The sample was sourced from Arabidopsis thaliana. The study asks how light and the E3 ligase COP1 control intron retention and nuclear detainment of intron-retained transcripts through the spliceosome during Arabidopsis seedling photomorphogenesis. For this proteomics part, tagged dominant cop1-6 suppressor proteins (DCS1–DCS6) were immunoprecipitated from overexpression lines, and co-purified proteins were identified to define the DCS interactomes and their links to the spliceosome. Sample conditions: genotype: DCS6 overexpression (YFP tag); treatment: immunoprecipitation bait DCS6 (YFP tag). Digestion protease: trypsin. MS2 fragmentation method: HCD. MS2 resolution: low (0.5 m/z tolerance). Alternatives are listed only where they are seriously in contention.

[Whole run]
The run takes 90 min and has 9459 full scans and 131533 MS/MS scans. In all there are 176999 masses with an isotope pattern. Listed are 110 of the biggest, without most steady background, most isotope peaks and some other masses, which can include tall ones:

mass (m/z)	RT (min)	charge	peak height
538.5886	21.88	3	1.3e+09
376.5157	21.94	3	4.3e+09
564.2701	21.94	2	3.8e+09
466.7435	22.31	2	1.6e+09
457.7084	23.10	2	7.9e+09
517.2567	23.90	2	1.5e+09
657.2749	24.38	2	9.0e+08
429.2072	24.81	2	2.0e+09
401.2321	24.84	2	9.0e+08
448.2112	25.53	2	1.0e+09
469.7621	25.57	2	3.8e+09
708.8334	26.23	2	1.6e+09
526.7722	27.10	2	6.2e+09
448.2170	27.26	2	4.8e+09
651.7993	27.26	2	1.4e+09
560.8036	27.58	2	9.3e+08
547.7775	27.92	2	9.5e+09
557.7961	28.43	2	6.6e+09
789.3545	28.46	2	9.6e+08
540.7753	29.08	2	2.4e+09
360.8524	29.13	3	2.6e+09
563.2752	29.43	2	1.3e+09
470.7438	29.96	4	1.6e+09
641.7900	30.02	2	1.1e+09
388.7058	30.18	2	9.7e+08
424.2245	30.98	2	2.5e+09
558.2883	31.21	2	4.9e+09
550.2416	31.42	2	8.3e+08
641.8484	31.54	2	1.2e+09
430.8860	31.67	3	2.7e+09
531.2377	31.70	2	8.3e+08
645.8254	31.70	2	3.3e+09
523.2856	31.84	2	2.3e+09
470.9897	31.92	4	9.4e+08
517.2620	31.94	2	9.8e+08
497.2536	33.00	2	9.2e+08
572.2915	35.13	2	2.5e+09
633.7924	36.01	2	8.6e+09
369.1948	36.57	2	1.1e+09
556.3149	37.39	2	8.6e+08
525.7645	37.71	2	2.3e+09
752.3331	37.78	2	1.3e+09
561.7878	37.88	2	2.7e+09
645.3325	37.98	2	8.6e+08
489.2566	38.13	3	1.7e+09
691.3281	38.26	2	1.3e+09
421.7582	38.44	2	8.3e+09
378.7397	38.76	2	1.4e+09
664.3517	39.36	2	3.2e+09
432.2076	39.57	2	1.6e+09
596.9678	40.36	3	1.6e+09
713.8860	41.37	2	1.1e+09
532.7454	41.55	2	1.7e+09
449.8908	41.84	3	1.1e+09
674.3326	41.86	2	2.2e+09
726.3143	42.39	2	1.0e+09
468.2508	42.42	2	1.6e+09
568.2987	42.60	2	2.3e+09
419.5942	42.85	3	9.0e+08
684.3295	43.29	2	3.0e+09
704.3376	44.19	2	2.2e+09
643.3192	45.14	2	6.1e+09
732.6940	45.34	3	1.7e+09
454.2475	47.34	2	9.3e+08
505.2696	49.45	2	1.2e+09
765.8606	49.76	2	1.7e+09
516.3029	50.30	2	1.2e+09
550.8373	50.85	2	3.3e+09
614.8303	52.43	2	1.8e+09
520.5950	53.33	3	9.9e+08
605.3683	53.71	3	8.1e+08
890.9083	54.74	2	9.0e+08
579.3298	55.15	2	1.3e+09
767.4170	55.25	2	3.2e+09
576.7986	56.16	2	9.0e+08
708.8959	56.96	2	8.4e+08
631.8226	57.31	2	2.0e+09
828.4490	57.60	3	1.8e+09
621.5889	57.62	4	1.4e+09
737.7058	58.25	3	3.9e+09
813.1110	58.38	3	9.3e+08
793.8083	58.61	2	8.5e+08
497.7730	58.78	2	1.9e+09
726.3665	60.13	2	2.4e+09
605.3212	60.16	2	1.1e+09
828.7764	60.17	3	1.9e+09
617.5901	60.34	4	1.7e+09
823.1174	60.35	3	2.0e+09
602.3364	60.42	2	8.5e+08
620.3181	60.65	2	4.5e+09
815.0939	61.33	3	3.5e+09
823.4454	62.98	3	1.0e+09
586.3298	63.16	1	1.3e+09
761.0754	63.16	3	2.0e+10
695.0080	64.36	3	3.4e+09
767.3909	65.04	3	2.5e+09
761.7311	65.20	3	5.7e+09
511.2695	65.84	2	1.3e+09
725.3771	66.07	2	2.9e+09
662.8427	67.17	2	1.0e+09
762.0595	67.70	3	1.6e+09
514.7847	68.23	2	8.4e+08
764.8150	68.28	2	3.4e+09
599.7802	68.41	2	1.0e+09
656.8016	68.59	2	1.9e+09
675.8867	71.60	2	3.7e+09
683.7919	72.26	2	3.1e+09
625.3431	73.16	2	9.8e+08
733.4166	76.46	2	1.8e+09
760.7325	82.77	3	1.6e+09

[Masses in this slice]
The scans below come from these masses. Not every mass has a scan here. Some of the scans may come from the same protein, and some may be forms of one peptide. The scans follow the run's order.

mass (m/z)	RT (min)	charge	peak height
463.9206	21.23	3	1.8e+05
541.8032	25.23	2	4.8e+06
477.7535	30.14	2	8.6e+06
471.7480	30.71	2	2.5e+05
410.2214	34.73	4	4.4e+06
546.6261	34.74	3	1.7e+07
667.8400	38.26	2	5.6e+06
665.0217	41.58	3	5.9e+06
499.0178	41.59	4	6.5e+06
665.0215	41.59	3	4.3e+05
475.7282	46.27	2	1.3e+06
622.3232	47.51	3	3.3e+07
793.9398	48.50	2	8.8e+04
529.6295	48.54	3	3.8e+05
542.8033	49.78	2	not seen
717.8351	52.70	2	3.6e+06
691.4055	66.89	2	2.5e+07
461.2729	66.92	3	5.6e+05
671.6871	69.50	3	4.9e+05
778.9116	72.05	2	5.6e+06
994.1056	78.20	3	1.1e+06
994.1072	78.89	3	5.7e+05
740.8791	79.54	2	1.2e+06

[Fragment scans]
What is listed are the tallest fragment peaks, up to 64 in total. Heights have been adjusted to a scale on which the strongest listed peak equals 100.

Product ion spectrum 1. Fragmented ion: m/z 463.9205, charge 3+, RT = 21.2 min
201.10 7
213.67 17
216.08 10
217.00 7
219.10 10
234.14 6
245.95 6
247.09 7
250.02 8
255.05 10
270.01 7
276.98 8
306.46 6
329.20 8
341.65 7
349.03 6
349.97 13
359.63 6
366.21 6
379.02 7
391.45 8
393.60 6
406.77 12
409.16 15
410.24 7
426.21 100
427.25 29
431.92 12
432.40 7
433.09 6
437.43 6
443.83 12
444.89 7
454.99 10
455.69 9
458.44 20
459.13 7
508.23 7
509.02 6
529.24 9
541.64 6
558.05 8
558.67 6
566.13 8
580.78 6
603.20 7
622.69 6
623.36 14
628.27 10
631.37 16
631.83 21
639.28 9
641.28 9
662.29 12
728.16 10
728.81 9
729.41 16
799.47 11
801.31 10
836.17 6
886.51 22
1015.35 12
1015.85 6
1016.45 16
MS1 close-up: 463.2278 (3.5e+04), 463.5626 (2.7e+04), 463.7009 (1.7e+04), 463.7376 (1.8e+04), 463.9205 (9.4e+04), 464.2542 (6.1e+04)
Proposed peptides: {"KFVESASSKPGPR": "99%"}
Source protein: Signal recognition particle subunit SRP54, chloroplastic (FFC, P37107)
Matched peaks: 426.21 (y4), 427.25 (y4 13C), 886.51 (y9), 631.83 (y12++), 213.67 (y4++), 409.16 (y4-NH3), 662.29 (b6), 443.83 (y9++), 1015.35 (y10), 799.47 (y8), 255.05 (y2-NH3), 641.28 (y6), 558.05 (y11++), 329.20 (y3), 508.23 (y10++)

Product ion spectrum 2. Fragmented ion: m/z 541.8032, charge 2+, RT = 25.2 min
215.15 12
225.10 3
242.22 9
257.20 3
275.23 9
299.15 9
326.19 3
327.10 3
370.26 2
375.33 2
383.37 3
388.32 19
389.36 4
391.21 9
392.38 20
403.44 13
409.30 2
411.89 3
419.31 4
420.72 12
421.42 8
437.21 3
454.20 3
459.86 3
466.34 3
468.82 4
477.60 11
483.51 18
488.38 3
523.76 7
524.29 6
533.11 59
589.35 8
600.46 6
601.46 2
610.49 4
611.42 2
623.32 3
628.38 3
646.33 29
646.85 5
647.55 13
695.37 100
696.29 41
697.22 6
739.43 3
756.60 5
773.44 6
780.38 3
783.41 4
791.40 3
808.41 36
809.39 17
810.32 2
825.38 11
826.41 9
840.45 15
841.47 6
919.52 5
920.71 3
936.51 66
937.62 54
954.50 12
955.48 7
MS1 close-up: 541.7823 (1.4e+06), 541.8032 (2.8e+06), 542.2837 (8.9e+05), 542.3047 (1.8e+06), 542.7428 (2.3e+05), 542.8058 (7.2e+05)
Proposed peptides: {"YYRPDLKK": "99%"}
Source protein: Large ribosomal subunit protein eL28z (RPL28A, O82204) (or a close relative)
Matched peaks: 695.37 (b5), 936.51 (b7), 533.11 (precursor-H2O++), 696.29 (b5 13C), 808.41 (b6), 388.32 (y3), 809.39 (b6 13C), 275.23 (y2), 299.15 (a2), 600.46 (y5), 756.60 (y6), 389.36 (y3 13C), 466.34 (b3-NH3), 327.10 (b2), 780.38 (a6), 791.40 (b6-NH3), 739.43 (y6-NH3), 257.20 (y2-H2O), 601.46 (y5 13C)

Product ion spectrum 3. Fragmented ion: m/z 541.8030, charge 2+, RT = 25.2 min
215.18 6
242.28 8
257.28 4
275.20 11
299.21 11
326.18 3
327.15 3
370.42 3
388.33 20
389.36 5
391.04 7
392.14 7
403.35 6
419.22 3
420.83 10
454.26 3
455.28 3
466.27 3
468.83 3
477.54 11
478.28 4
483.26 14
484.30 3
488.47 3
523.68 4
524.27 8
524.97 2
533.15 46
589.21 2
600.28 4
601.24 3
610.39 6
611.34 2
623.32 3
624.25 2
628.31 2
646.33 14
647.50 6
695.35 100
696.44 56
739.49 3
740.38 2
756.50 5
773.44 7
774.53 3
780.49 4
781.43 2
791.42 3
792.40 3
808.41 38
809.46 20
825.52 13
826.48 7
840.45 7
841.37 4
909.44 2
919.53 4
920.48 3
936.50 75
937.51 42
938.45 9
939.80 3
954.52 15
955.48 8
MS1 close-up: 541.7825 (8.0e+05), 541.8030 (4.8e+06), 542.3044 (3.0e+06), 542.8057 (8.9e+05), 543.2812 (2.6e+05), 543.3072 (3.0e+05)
The same precursor as scan 2 and at about the same time. Shared peaks include that scan's b2, b5, b6, b7, y2, y3 and y6.
Proposed peptides: {"YYRPDLKK": "99%"}
Source protein: Large ribosomal subunit protein eL28z (RPL28A, O82204) (or a close relative)
Matched peaks: 695.35 (b5), 936.50 (b7), 696.44 (b5 13C), 533.15 (precursor-H2O++), 937.51 (b7 13C), 808.41 (b6), 388.33 (y3), 809.46 (b6 13C), 483.26 (b3), 275.20 (y2), 299.21 (a2), 389.36 (y3 13C), 756.50 (y6), 257.28 (y2-H2O), 327.15 (b2), 466.27 (b3-NH3), 484.30 (b3 13C), 739.49 (y6-NH3), 791.42 (b6-NH3)

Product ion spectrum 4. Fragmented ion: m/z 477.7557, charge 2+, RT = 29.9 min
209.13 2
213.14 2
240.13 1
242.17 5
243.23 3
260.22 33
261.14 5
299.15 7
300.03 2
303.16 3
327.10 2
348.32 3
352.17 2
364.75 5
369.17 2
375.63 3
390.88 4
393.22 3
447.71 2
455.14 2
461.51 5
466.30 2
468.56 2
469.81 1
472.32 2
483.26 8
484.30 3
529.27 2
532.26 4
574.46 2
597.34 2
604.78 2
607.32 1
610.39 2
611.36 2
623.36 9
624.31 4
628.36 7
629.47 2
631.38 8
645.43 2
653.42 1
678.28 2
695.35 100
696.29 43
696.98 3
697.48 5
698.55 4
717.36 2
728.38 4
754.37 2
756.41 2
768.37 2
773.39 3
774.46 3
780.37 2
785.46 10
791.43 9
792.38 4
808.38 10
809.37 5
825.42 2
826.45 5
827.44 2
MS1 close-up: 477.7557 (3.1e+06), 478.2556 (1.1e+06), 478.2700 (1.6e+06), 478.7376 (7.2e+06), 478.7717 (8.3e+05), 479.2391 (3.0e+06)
Against scan 3, the neutral mass is about 128.09 Da lighter. Shared peaks include scan 3's b2, b3, b5 and b6. Moved by the same mass: scan 3's y3 to 260.22 (y2 here), y6 to 628.36 (y5 here).
Proposed peptides: {"YYRPDLK": "99%"}
Source protein: Large ribosomal subunit protein eL28z (RPL28A, O82204) (or a close relative)
Matched peaks: 695.35 (b5), 696.29 (b5 13C), 260.22 (y2), 808.38 (b6), 791.43 (y6), 483.26 (b3), 299.15 (a2), 628.36 (y5), 809.37 (b6 13C), 242.17 (y2-H2O), 792.38 (y6 13C), 774.46 (y6-NH3), 773.39 (y6-H2O), 484.30 (b3 13C), 611.36 (y5-NH3), 629.47 (y5 13C), 327.10 (b2), 472.32 (y4), 466.30 (b3-NH3), 780.37 (a6)

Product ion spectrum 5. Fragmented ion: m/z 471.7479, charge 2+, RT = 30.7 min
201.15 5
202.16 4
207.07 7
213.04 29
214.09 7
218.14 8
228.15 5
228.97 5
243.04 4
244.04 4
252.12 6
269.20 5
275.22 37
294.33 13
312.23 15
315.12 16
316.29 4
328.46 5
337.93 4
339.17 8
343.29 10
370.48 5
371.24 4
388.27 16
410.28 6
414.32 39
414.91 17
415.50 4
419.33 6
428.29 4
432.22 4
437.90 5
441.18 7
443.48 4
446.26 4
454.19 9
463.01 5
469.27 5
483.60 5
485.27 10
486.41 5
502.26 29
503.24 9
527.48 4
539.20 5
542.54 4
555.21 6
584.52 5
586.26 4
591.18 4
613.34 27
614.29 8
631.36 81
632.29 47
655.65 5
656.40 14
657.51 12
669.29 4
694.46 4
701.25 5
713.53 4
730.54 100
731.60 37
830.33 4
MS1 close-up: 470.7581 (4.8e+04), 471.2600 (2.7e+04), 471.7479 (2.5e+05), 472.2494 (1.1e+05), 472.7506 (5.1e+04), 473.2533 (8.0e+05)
Proposed peptides: {"DPVENIGAK": "99%"}
Source protein: Chaperonin 60 subunit beta 1, chloroplastic (CPN60B1, P21240) (or a close relative)
Matched peaks: 730.54 (y7), 631.36 (y6), 414.32 (y8++), 731.60 (y7 13C), 275.22 (y3), 213.04 (b2), 502.26 (y5), 613.34 (y6-H2O), 388.27 (y4), 312.23 (b3), 485.27 (y5-NH3), 503.24 (y5 13C), 218.14 (y2), 441.18 (b4), 555.21 (b5), 201.15 (y2-NH3)

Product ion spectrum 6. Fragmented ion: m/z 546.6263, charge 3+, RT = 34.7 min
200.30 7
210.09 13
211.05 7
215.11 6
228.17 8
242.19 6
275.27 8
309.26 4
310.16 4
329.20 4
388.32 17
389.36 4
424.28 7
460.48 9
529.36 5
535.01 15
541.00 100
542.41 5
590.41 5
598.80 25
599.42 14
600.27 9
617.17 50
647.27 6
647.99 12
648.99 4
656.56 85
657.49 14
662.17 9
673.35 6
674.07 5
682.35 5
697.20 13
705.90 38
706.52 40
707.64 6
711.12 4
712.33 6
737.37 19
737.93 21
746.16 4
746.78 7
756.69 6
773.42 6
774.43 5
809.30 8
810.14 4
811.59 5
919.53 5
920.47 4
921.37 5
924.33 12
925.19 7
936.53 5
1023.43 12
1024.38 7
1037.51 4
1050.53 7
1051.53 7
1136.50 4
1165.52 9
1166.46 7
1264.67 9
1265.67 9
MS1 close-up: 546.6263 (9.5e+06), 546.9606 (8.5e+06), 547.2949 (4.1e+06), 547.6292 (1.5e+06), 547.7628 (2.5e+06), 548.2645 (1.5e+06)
Compared with scan 2, this peptide measures about 555.27 Da heavier. The peaks in common include that scan's y2, y3 and y6.
Proposed peptides: {"QVVDNYYRPDLKK": "99%"}
Source protein: Large ribosomal subunit protein eL28z (RPL28A, O82204) (or a close relative)
Matched peaks: 541.00 (precursor-H2O+++), 656.56 (y10++), 617.17 (b10-H2O++ or b10-NH3++), 705.90 (y11++), 598.80 (y9++), 737.37 (b12-H2O++), 388.32 (y3), 210.09 (b2-H2O), 697.20 (y11-H2O++ or y11-NH3++), 460.48 (y7++), 228.17 (b2), 275.27 (y2), 200.30 (a2), 424.28 (b4-H2O), 756.69 (y6), 919.53 (y7), 682.35 (b11++), 309.26 (b3-H2O), 389.36 (y3 13C)

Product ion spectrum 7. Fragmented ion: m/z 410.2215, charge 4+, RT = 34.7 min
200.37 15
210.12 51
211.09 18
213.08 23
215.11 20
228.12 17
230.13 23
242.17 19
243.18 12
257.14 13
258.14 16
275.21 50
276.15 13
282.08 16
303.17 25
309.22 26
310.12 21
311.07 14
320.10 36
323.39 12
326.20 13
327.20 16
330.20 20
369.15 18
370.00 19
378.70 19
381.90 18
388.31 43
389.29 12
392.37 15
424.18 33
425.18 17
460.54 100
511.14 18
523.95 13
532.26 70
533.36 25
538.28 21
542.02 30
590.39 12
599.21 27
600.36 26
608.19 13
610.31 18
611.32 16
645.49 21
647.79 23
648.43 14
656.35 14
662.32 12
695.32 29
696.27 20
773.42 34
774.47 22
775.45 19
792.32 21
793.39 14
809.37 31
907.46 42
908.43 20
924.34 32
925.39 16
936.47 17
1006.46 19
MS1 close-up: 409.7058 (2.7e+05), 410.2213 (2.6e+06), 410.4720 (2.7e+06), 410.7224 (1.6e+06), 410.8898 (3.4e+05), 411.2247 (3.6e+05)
Same neutral mass as scan 6, at another charge and at about the same time. Recurring here: scan 6's b2, y2, y3, y7++, y9++ and y10++.
Proposed peptides: {"QVVDNYYRPDLKK": "99%"}
Source protein: Large ribosomal subunit protein eL28z (RPL28A, O82204) (or a close relative)
Matched peaks: 460.54 (y7++), 210.12 (b2-H2O), 275.21 (y2), 388.31 (y3), 424.18 (b4-H2O), 542.02 (y8++), 599.21 (y9++), 309.22 (b3-H2O), 538.28 (b5-H2O), 378.70 (y6++), 228.12 (b2), 258.14 (y2-NH3), 327.20 (b3), 656.35 (y10++), 389.29 (y3 13C)

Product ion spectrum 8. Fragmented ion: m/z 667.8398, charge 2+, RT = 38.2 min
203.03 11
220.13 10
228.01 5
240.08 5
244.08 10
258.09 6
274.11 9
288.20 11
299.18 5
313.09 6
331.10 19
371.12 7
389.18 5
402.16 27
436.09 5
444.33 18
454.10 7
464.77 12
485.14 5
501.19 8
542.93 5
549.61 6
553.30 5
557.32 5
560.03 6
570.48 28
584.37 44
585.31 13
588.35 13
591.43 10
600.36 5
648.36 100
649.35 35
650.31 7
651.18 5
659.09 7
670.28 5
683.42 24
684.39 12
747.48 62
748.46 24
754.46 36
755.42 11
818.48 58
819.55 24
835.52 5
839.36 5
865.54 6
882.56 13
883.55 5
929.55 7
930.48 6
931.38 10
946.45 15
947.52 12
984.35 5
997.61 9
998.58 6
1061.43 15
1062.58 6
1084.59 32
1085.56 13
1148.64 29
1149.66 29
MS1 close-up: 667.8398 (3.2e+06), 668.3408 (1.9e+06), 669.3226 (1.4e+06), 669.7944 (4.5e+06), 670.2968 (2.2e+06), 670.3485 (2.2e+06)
Proposed peptides: {"SVSDQAVGM(ox)GVIR": "99%"}
Source protein: Signal recognition particle subunit SRP54, chloroplastic (FFC, P37107)
Matched peaks: 648.36 (y6), 747.48 (y7), 818.48 (y8), 649.35 (y6 13C), 1148.64 (y11), 748.46 (y7 13C), 819.55 (y8 13C), 444.33 (y4), 946.45 (y9), 1061.43 (y10), 588.35 (b6), 947.52 (y9 13C), 288.20 (y2), 591.43 (y5), 931.38 (b10-NH3), 274.11 (b3), 929.55 (y9-NH3), 371.12 (b4-H2O), 1062.58 (y10 13C), 389.18 (b4), 670.28 (b7-NH3)

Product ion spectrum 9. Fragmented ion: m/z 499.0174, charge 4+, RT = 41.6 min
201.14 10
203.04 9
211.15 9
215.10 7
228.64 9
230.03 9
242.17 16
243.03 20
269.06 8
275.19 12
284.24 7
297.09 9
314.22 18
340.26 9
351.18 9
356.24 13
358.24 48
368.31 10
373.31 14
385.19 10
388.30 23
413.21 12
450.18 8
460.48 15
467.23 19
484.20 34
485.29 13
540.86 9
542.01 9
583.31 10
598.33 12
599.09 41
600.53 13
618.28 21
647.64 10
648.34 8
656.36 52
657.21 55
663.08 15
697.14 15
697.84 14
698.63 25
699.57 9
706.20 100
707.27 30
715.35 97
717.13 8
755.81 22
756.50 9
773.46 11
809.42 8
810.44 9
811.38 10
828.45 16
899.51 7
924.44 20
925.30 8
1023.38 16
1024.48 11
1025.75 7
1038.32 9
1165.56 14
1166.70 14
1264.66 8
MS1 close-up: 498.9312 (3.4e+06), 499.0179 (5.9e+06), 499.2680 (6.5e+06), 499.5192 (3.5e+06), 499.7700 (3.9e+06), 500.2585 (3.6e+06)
Against scan 6, this peptide measures about 355.18 Da heavier. Recurring here: scan 6's y2, y3, y6, y7++, y9++, y10++ and y11++. Shifted by that mass: scan 6's b2 to 583.31 (b6 here).
Proposed peptides: {"AVANQVVDNYYRPDLKK": "99%"}
Source protein: Large ribosomal subunit protein eL28z (RPL28A, O82204)
Matched peaks: 706.20 (y11++), 656.36 (y10++), 599.09 (y9++), 484.20 (b5), 388.30 (y3), 755.81 (y12++), 924.44 (b16++), 467.23 (b5-NH3), 242.17 (b3), 460.48 (y7++), 356.24 (b4), 600.53 (y5), 485.29 (b5 13C), 275.19 (y2), 583.31 (b6), 542.01 (y8++), 756.50 (y6)

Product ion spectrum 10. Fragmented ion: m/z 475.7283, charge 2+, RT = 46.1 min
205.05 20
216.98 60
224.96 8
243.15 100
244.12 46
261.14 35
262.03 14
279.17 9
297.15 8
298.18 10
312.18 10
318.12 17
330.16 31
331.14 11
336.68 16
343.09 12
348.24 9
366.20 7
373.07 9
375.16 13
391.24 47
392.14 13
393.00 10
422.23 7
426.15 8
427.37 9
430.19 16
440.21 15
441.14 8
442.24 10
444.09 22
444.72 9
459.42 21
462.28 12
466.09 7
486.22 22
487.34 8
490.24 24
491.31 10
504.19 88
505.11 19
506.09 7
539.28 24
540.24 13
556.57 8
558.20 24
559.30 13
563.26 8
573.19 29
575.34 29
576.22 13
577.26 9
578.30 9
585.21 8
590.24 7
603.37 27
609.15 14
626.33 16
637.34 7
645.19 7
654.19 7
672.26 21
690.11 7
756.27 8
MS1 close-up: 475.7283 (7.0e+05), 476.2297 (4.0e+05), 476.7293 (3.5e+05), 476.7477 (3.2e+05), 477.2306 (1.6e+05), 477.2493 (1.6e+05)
Proposed peptides: {"LM(ox)GGEVSEL": "99%"}
Source protein: Signal recognition particle subunit SRP54, chloroplastic (FFC, P37107)
Matched peaks: 243.15 (b2-H2O), 504.19 (b5), 261.14 (y2 or b2), 330.16 (y3-H2O), 603.37 (b6), 486.22 (b5-H2O), 672.26 (b7-H2O), 505.11 (b5 13C), 318.12 (b3), 375.16 (b4), 348.24 (y3), 487.34 (b5-H2O 13C)

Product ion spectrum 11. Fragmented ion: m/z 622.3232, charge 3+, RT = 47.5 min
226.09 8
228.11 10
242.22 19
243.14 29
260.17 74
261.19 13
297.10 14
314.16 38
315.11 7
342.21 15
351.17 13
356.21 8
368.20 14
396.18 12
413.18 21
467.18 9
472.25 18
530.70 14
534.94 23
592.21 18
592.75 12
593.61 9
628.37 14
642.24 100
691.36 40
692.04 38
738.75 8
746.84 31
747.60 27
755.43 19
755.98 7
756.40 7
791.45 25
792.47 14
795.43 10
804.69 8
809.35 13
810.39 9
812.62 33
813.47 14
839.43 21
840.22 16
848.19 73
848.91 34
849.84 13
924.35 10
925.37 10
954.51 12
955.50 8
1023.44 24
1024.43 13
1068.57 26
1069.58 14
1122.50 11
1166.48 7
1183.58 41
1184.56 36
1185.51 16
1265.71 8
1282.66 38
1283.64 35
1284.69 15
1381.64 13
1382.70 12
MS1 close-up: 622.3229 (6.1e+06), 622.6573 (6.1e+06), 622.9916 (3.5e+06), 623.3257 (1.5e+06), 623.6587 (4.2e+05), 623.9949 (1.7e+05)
Relative to scan 9, the neutral mass is about 128.09 Da lighter. Shared peaks include that scan's b4. Shifted by that mass, divided by the ion's charge: that scan's y3 to 260.17 (y2 here), y5 to 472.25 (y4 here), y6 to 628.37 (y5 here), y9++ to 534.94 (y8++ here), y10++ to 592.21 (y9++ here).
Proposed peptides: {"AVANQVVDNYYRPDLK": "99%"}
Source protein: Large ribosomal subunit protein eL28z (RPL28A, O82204)
Matched peaks: 642.24 (y10++), 260.17 (y2), 848.19 (y14++), 1183.58 (y9), 691.36 (y11++), 1282.66 (y10), 1184.56 (y9 13C), 1283.64 (y10 13C), 812.62 (y13++), 243.14 (y2-NH3), 1068.57 (y8), 791.45 (y6), 534.94 (y8++), 242.22 (b3 or y2-H2O), 755.43 (y12++), 472.25 (y4), 592.21 (y9++), 1069.58 (y8 13C), 792.47 (y6 13C), 628.37 (y5), 1381.64 (y11), 1382.70 (y11 13C), 954.51 (y7), 467.18 (b5-NH3), 955.50 (y7 13C), 356.21 (b4), 1265.71 (y10-NH3), 1166.48 (y9-NH3)

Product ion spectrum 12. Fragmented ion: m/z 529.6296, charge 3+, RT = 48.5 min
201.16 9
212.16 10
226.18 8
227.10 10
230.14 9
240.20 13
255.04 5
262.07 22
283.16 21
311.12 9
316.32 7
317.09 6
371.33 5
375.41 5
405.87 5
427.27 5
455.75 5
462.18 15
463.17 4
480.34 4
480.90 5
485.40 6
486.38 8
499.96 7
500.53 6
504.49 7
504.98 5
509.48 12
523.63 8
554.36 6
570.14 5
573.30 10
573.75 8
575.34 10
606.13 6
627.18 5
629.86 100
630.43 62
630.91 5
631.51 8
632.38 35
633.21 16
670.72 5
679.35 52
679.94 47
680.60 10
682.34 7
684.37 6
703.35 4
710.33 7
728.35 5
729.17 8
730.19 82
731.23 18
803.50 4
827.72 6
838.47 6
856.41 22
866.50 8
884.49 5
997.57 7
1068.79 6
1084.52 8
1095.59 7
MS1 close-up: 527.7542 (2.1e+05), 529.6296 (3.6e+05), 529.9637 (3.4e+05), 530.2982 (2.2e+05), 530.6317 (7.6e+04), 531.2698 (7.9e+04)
Proposed peptides: {"GATVIREEVGLSLDK": "99%"}
Source protein: Chaperonin 60 subunit beta 1, chloroplastic (CPN60B1, P21240) (or a close relative)
Matched peaks: 629.86 (y11++), 730.19 (y13++), 679.35 (y12++), 632.38 (y6), 262.07 (y2), 856.41 (b8), 633.21 (y6 13C), 462.18 (y4), 212.16 (b3-H2O), 573.30 (y10++), 575.34 (y5), 311.12 (b4-H2O), 230.14 (b3), 710.33 (b7-NH3), 463.17 (y4 13C)

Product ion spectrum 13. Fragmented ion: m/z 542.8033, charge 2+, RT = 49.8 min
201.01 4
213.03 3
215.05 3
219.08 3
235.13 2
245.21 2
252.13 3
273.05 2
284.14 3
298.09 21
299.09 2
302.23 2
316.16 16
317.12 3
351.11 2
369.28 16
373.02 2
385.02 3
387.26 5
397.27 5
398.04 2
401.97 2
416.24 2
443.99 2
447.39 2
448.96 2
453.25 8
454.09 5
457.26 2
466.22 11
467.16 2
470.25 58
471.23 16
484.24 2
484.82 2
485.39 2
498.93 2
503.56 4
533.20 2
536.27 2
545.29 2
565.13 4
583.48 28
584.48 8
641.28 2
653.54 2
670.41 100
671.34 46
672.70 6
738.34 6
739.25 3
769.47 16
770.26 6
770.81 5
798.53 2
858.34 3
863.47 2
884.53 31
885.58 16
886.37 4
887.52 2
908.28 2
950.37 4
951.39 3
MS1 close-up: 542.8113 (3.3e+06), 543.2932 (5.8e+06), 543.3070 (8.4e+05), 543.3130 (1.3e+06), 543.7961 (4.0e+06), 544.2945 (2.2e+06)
Proposed peptides: {"EADVSLPVVR": "99%"}
Source protein: Signal recognition particle subunit SRP54, chloroplastic (FFC, P37107)
Matched peaks: 670.41 (y6), 470.25 (y4), 671.34 (y6 13C), 884.53 (y8), 583.48 (y5), 298.09 (b3-H2O), 471.23 (y4 13C), 885.58 (y8 13C), 769.47 (y7), 316.16 (b3), 584.48 (y5 13C), 453.25 (y4-NH3), 387.26 (a4), 201.01 (b2), 484.24 (b5-H2O)

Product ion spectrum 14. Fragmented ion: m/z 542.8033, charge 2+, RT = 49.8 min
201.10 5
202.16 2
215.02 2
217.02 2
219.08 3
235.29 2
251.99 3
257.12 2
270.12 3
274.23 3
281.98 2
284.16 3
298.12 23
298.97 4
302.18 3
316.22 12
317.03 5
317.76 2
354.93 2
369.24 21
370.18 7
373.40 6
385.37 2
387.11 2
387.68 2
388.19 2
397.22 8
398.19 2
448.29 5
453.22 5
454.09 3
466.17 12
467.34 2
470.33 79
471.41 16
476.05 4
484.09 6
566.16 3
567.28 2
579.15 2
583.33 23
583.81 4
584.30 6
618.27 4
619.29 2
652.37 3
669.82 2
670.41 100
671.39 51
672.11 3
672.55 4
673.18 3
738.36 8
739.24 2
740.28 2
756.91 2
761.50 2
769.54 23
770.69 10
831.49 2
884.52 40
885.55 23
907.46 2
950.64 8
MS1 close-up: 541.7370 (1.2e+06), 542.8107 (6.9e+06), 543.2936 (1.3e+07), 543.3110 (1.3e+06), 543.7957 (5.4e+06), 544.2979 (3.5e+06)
The same precursor as scan 13 and at about the same time. Recurring here: scan 13's b2, b3, y4, y5, y6, y7 and y8.
Proposed peptides: {"EADVSLPVVR": "99%"}
Source protein: Signal recognition particle subunit SRP54, chloroplastic (FFC, P37107)
Matched peaks: 670.41 (y6), 470.33 (y4), 671.39 (y6 13C), 884.52 (y8), 885.55 (y8 13C), 583.33 (y5), 769.54 (y7), 298.12 (b3-H2O), 471.41 (y4 13C), 316.22 (b3), 770.69 (y7 13C), 397.22 (b4-H2O), 373.40 (y3), 201.10 (b2), 453.22 (y4-NH3), 274.23 (y2), 652.37 (y6-H2O), 257.12 (y2-NH3), 387.11 (a4), 398.19 (b4-H2O 13C)

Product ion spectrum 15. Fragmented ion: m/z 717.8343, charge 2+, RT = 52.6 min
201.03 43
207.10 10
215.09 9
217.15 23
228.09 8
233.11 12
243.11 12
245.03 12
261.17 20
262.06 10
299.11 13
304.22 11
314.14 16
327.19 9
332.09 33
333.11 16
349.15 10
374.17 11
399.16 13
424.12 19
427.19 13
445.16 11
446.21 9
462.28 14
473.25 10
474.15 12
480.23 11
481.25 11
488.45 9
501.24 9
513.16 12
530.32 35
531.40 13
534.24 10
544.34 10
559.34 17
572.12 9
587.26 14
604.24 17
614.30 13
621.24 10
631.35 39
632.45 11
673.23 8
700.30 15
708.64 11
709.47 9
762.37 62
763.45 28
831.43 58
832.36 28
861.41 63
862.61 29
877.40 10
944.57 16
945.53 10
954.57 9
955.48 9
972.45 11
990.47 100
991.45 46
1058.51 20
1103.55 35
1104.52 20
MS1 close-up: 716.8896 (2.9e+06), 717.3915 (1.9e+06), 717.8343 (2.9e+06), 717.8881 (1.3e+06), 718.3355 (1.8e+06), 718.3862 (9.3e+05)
Proposed peptides: {"EAMIEVMTPEER": "99%"}
Source protein: Signal recognition particle subunit SRP54, chloroplastic (FFC, P37107)
Matched peaks: 990.47 (y8), 861.41 (y7), 762.37 (y6), 991.45 (y8 13C), 201.03 (b2), 631.35 (y5), 530.32 (y4), 1103.55 (y9), 332.09 (b3), 763.45 (y6 13C), 1104.52 (y9 13C), 314.14 (b3-H2O), 427.19 (b4-H2O), 531.40 (y4 13C), 614.30 (y5-NH3), 632.45 (y5 13C), 304.22 (y2), 445.16 (b4), 972.45 (y8-H2O), 877.40 (a8)

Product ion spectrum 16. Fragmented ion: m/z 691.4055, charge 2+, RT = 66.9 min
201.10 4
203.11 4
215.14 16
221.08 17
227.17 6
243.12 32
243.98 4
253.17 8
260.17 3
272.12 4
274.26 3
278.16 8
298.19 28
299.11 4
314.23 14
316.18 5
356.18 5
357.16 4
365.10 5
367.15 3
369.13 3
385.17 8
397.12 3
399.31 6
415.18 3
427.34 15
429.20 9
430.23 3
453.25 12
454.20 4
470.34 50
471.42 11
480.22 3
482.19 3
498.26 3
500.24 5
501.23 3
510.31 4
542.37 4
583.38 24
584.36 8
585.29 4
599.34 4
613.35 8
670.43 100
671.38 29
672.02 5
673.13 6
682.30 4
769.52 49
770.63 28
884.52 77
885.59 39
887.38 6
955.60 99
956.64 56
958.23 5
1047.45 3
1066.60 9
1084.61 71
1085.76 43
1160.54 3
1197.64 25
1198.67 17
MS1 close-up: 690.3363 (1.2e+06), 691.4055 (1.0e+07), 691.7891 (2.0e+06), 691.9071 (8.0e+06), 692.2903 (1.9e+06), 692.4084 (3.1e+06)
Relative to scan 13, this peptide measures about 297.20 Da heavier. Shared peaks include that scan's y4, y5, y6, y7 and y8. Shifted by that mass: that scan's b2 to 498.26 (b5 here), b3 to 613.35 (b6 here).
Proposed peptides: {"ALLEADVSLPVVR": "99%"}
Source protein: Signal recognition particle subunit SRP54, chloroplastic (FFC, P37107)
Matched peaks: 670.43 (y6), 955.60 (y9), 884.52 (y8), 1084.61 (y10), 956.64 (y9 13C), 470.34 (y4), 769.52 (y7), 1085.76 (y10 13C), 885.59 (y8 13C), 671.38 (y6 13C), 298.19 (b3), 770.63 (y7 13C), 1197.64 (y11), 583.38 (y5), 1198.67 (y11 13C), 427.34 (b4), 453.25 (y4-NH3), 471.42 (y4 13C), 1066.60 (y10-H2O), 613.35 (b6), 584.36 (y5 13C), 399.31 (a4), 356.18 (y3-NH3), 454.20 (y4-NH3 13C), 599.34 (y11++), 274.26 (y2), 498.26 (b5), 480.22 (b5-H2O)

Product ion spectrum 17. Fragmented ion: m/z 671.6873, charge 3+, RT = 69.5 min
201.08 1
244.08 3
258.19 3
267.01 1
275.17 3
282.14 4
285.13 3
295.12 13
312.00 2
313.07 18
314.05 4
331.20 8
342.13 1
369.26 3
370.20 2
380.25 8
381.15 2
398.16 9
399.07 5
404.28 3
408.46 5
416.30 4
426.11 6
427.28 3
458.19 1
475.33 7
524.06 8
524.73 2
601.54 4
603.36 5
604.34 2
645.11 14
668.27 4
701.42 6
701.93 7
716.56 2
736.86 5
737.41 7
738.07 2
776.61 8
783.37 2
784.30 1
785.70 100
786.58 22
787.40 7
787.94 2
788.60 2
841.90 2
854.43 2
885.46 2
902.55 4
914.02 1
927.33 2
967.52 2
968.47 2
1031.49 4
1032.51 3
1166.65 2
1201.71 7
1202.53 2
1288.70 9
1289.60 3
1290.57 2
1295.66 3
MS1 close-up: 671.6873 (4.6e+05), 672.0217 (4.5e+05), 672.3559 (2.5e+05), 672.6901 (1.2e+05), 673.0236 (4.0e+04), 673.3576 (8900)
Proposed peptides: {"EGGSIPALSGLEDALKAEQK": "99%"}
Source protein: Signal recognition particle subunit SRP54, chloroplastic (FFC, P37107)
Matched peaks: 785.70 (y15++), 313.07 (b4-H2O), 645.11 (y12++), 1288.70 (y12), 524.06 (y15+++), 331.20 (b4), 776.61 (y15-H2O++), 475.33 (y4), 1201.71 (y11), 701.42 (y13++), 736.86 (y14++), 603.36 (y5), 601.54 (y11++), 902.55 (y8), 416.30 (a5), 1031.49 (y9), 275.17 (y2), 1289.60 (y12 13C), 258.19 (y2-NH3), 404.28 (y3), 244.08 (b3), 1032.51 (y9 13C), 1202.53 (y11 13C), 604.34 (y5 13C)

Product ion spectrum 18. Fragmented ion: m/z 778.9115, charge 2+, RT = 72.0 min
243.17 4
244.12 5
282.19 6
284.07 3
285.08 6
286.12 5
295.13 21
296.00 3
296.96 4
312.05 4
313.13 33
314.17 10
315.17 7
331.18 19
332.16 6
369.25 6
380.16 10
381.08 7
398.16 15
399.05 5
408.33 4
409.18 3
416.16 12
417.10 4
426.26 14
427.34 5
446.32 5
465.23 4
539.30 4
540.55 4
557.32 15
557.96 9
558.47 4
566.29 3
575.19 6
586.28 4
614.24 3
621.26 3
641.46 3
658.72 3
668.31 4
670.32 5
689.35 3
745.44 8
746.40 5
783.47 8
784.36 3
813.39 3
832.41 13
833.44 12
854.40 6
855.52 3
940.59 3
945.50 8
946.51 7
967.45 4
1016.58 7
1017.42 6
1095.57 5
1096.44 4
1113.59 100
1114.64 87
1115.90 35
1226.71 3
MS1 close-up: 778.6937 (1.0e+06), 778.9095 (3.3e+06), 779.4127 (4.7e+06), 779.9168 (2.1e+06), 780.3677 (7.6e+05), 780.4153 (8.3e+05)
Compared with scan 17, this peptide measures about 456.23 Da lighter. The peaks in common include scan 17's b3. Shifted by that mass: that scan's y8 to 446.32 (y4 here), y9 to 575.19 (y5 here), y11 to 745.44 (y7 here), y12 to 832.41 (y8 here).
Proposed peptides: {"EGGSIPALSGLEDALK": "99%"}
Source protein: Signal recognition particle subunit SRP54, chloroplastic (FFC, P37107)
Matched peaks: 1113.59 (y11), 1114.64 (y11 13C), 313.13 (b4-H2O or y3-H2O), 331.18 (y3 or b4), 557.32 (y5-H2O or y11++), 426.26 (b5-H2O), 832.41 (y8), 416.16 (a5), 945.50 (y9), 745.44 (y7), 1016.58 (y10), 575.19 (y5), 446.32 (y4), 670.32 (y6-H2O), 427.34 (b5-H2O 13C), 746.40 (y7 13C), 1095.57 (y11-H2O), 244.12 (b3), 243.17 (y2-NH3), 1096.44 (y11-H2O 13C)

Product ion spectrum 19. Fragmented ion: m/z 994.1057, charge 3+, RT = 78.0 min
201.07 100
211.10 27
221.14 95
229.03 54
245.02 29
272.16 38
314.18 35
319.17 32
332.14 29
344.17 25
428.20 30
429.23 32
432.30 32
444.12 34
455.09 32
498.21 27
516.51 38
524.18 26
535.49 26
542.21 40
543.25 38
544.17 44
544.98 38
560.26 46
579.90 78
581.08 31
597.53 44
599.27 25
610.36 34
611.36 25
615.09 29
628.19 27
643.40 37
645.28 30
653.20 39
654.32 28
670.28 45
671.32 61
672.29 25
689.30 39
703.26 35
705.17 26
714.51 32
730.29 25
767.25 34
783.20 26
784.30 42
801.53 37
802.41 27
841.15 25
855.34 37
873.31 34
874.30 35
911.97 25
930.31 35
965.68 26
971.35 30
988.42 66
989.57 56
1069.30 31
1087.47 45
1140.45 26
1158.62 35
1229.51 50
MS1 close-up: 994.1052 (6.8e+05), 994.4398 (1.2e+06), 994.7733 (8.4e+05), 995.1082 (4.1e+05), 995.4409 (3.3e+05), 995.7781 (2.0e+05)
Proposed peptides: {"EVEDSELADVAAVSAGNNDEIGNM(ox)IAEAM": "90%"}
Source protein: Chaperonin 60 subunit beta 1, chloroplastic (CPN60B1, P21240)
Matched peaks: 201.07 (a2), 221.14 (y2), 671.32 (b6-H2O), 1229.51 (b12), 560.26 (b5), 1087.47 (b10), 542.21 (b5-H2O), 689.30 (b6), 1158.62 (b11), 873.31 (b8), 332.14 (y3-H2O), 211.10 (b2-H2O), 1140.45 (b11-H2O), 672.29 (b6-H2O 13C)

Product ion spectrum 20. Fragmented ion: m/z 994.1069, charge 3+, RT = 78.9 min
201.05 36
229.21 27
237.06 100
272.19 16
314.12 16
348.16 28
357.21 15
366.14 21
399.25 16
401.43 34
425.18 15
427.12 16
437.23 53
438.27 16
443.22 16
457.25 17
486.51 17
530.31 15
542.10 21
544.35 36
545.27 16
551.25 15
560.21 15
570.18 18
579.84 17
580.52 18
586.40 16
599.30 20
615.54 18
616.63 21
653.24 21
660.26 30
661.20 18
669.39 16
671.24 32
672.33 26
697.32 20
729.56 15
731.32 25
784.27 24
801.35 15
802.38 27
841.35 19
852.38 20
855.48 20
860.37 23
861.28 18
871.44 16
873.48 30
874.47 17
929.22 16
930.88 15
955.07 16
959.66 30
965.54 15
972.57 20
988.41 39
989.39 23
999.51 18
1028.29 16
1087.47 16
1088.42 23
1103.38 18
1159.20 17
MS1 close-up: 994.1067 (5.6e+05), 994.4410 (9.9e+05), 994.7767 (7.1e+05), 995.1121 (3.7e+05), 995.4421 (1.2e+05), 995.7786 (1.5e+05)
Same precursor as scan 19. A modification may sit on another residue here, which would move the fragments between the two sites. Recurring here: scan 19's b5, b8 and b10.
Proposed peptides: {"EVEDSELADVAAVSAGNNDEIGNMIAEAM(ox)": "90%"}
Source protein: Chaperonin 60 subunit beta 1, chloroplastic (CPN60B1, P21240)
Matched peaks: 237.06 (y2), 437.23 (y4), 201.05 (a2), 544.35 (b10++), 671.24 (b6-H2O), 873.48 (b8), 348.16 (y3-H2O), 229.21 (b2), 802.38 (b7), 366.14 (y3), 852.38 (y8), 999.51 (b20-H2O++), 874.47 (b8 13C), 438.27 (y4 13C), 1087.47 (b10), 560.21 (b5), 965.54 (y9)

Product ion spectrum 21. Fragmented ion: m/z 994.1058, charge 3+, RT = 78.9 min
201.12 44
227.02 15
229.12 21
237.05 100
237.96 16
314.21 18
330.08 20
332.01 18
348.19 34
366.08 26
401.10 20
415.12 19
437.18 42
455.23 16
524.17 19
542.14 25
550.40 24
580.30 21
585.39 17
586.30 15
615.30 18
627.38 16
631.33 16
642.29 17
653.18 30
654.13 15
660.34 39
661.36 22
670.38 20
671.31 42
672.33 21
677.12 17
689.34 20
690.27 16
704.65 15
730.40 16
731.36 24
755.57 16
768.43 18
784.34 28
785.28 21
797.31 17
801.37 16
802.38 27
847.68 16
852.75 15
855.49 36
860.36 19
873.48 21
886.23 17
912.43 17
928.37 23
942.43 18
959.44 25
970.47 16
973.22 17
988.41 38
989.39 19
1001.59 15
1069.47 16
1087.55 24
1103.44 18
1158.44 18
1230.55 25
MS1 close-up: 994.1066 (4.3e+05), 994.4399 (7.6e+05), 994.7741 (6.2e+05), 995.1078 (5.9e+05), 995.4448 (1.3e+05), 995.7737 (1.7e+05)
The same precursor as scan 19. A modification may sit on another residue here, which would move the fragments between the two sites. Recurring here: scan 19's b6, b8, b10 and b11.
Proposed peptides: {"EVEDSELADVAAVSAGNNDEIGNMIAEAM(ox)": "90%"}
Source protein: Chaperonin 60 subunit beta 1, chloroplastic (CPN60B1, P21240)
Matched peaks: 237.05 (y2), 201.12 (a2), 437.18 (y4), 671.31 (b6-H2O), 784.34 (b7-H2O), 802.38 (b7), 366.08 (y3), 550.40 (y5), 1087.55 (b10), 873.48 (b8), 229.12 (b2), 672.33 (b6-H2O 13C), 330.08 (a3), 689.34 (b6), 1158.44 (b11), 1069.47 (b10-H2O), 455.23 (b4-H2O)

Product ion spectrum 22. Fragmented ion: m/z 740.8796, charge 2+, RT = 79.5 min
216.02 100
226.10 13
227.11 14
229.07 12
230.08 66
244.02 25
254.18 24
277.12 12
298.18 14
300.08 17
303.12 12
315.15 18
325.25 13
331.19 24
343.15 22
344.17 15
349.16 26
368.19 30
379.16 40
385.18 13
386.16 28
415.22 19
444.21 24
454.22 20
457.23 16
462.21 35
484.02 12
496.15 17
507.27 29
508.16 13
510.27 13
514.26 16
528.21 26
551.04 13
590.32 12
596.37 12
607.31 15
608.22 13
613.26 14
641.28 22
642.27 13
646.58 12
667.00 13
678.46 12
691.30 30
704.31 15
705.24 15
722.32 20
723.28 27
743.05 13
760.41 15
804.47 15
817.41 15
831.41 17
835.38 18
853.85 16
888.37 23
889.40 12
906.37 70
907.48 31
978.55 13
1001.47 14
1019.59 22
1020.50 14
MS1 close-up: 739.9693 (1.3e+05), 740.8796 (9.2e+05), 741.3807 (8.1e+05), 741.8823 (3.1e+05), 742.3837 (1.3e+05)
Proposed peptides: {"SQYLDDIAILTGAT": "99%"}
Source protein: Chaperonin 60 subunit beta 1, chloroplastic (CPN60B1, P21240) (or a close relative)
Matched peaks: 216.02 (b2), 906.37 (b8), 230.08 (y3-H2O), 379.16 (b3), 462.21 (y5), 907.48 (b8 13C), 349.16 (y4), 331.19 (y4-H2O), 444.21 (y5-H2O), 888.37 (b8-H2O), 1019.59 (b9), 722.32 (b6), 835.38 (b7), 817.41 (b7-H2O), 607.31 (b5), 704.31 (b6-H2O), 1020.50 (b9 13C), 1001.47 (b9-H2O), 590.32 (b5-NH3)

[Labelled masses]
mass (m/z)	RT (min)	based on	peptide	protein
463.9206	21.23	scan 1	KFVESASSKPGPR	FFC
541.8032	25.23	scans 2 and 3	YYRPDLKK	RPL28A (or a close relative)
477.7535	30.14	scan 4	YYRPDLK	RPL28A (or a close relative)
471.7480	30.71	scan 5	DPVENIGAK	CPN60B1 (or a close relative)
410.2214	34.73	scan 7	QVVDNYYRPDLKK	RPL28A (or a close relative)
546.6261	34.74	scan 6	QVVDNYYRPDLKK	RPL28A (or a close relative)
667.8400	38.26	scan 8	SVSDQAVGM(ox)GVIR	FFC
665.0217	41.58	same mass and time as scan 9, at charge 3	AVANQVVDNYYRPDLKK	RPL28A
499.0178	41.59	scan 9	AVANQVVDNYYRPDLKK	RPL28A
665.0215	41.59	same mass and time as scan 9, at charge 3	AVANQVVDNYYRPDLKK	RPL28A
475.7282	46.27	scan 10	LM(ox)GGEVSEL	FFC
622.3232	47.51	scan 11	AVANQVVDNYYRPDLK	RPL28A
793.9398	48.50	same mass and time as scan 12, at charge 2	GATVIREEVGLSLDK	CPN60B1 (or a close relative)
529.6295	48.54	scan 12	GATVIREEVGLSLDK	CPN60B1 (or a close relative)
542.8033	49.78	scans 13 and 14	EADVSLPVVR	FFC
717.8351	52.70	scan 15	EAMIEVMTPEER	FFC
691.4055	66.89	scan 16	ALLEADVSLPVVR	FFC
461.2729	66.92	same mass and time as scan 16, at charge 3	ALLEADVSLPVVR	FFC
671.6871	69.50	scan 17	EGGSIPALSGLEDALKAEQK	FFC
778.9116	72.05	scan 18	EGGSIPALSGLEDALK	FFC
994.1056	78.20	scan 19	EVEDSELADVAAVSAGNNDEIGNM(ox)IAEAM	CPN60B1
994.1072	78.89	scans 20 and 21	EVEDSELADVAAVSAGNNDEIGNMIAEAM(ox)	CPN60B1
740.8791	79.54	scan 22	SQYLDDIAILTGAT	CPN60B1 (or a close relative)

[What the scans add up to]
- Scans 1, 8, 10, 13, 14, 15, 16, 17 and 18: 8 peptides of Signal recognition particle subunit SRP54, chloroplastic (FFC, P37107). These scans cover residues 113-125, 130-142, 161-169, 450-461, 510-529 and 546-558 of its 564 residues.
- Scans 2, 3, 4, 6, 7, 9 and 11: 5 peptides of Large ribosomal subunit protein eL28z (RPL28A, O82204). These scans cover residues 100-116 of its 143 residues. 3 of the peptides could also come from a close relative.
- Scans 5, 12, 19, 20, 21 and 22: 4 peptides of Chaperonin 60 subunit beta 1, chloroplastic (CPN60B1, P21240). These scans cover residues 119-127, 192-220 and 340-365 of its 600 residues. 3 of the peptides could also come from a close relative.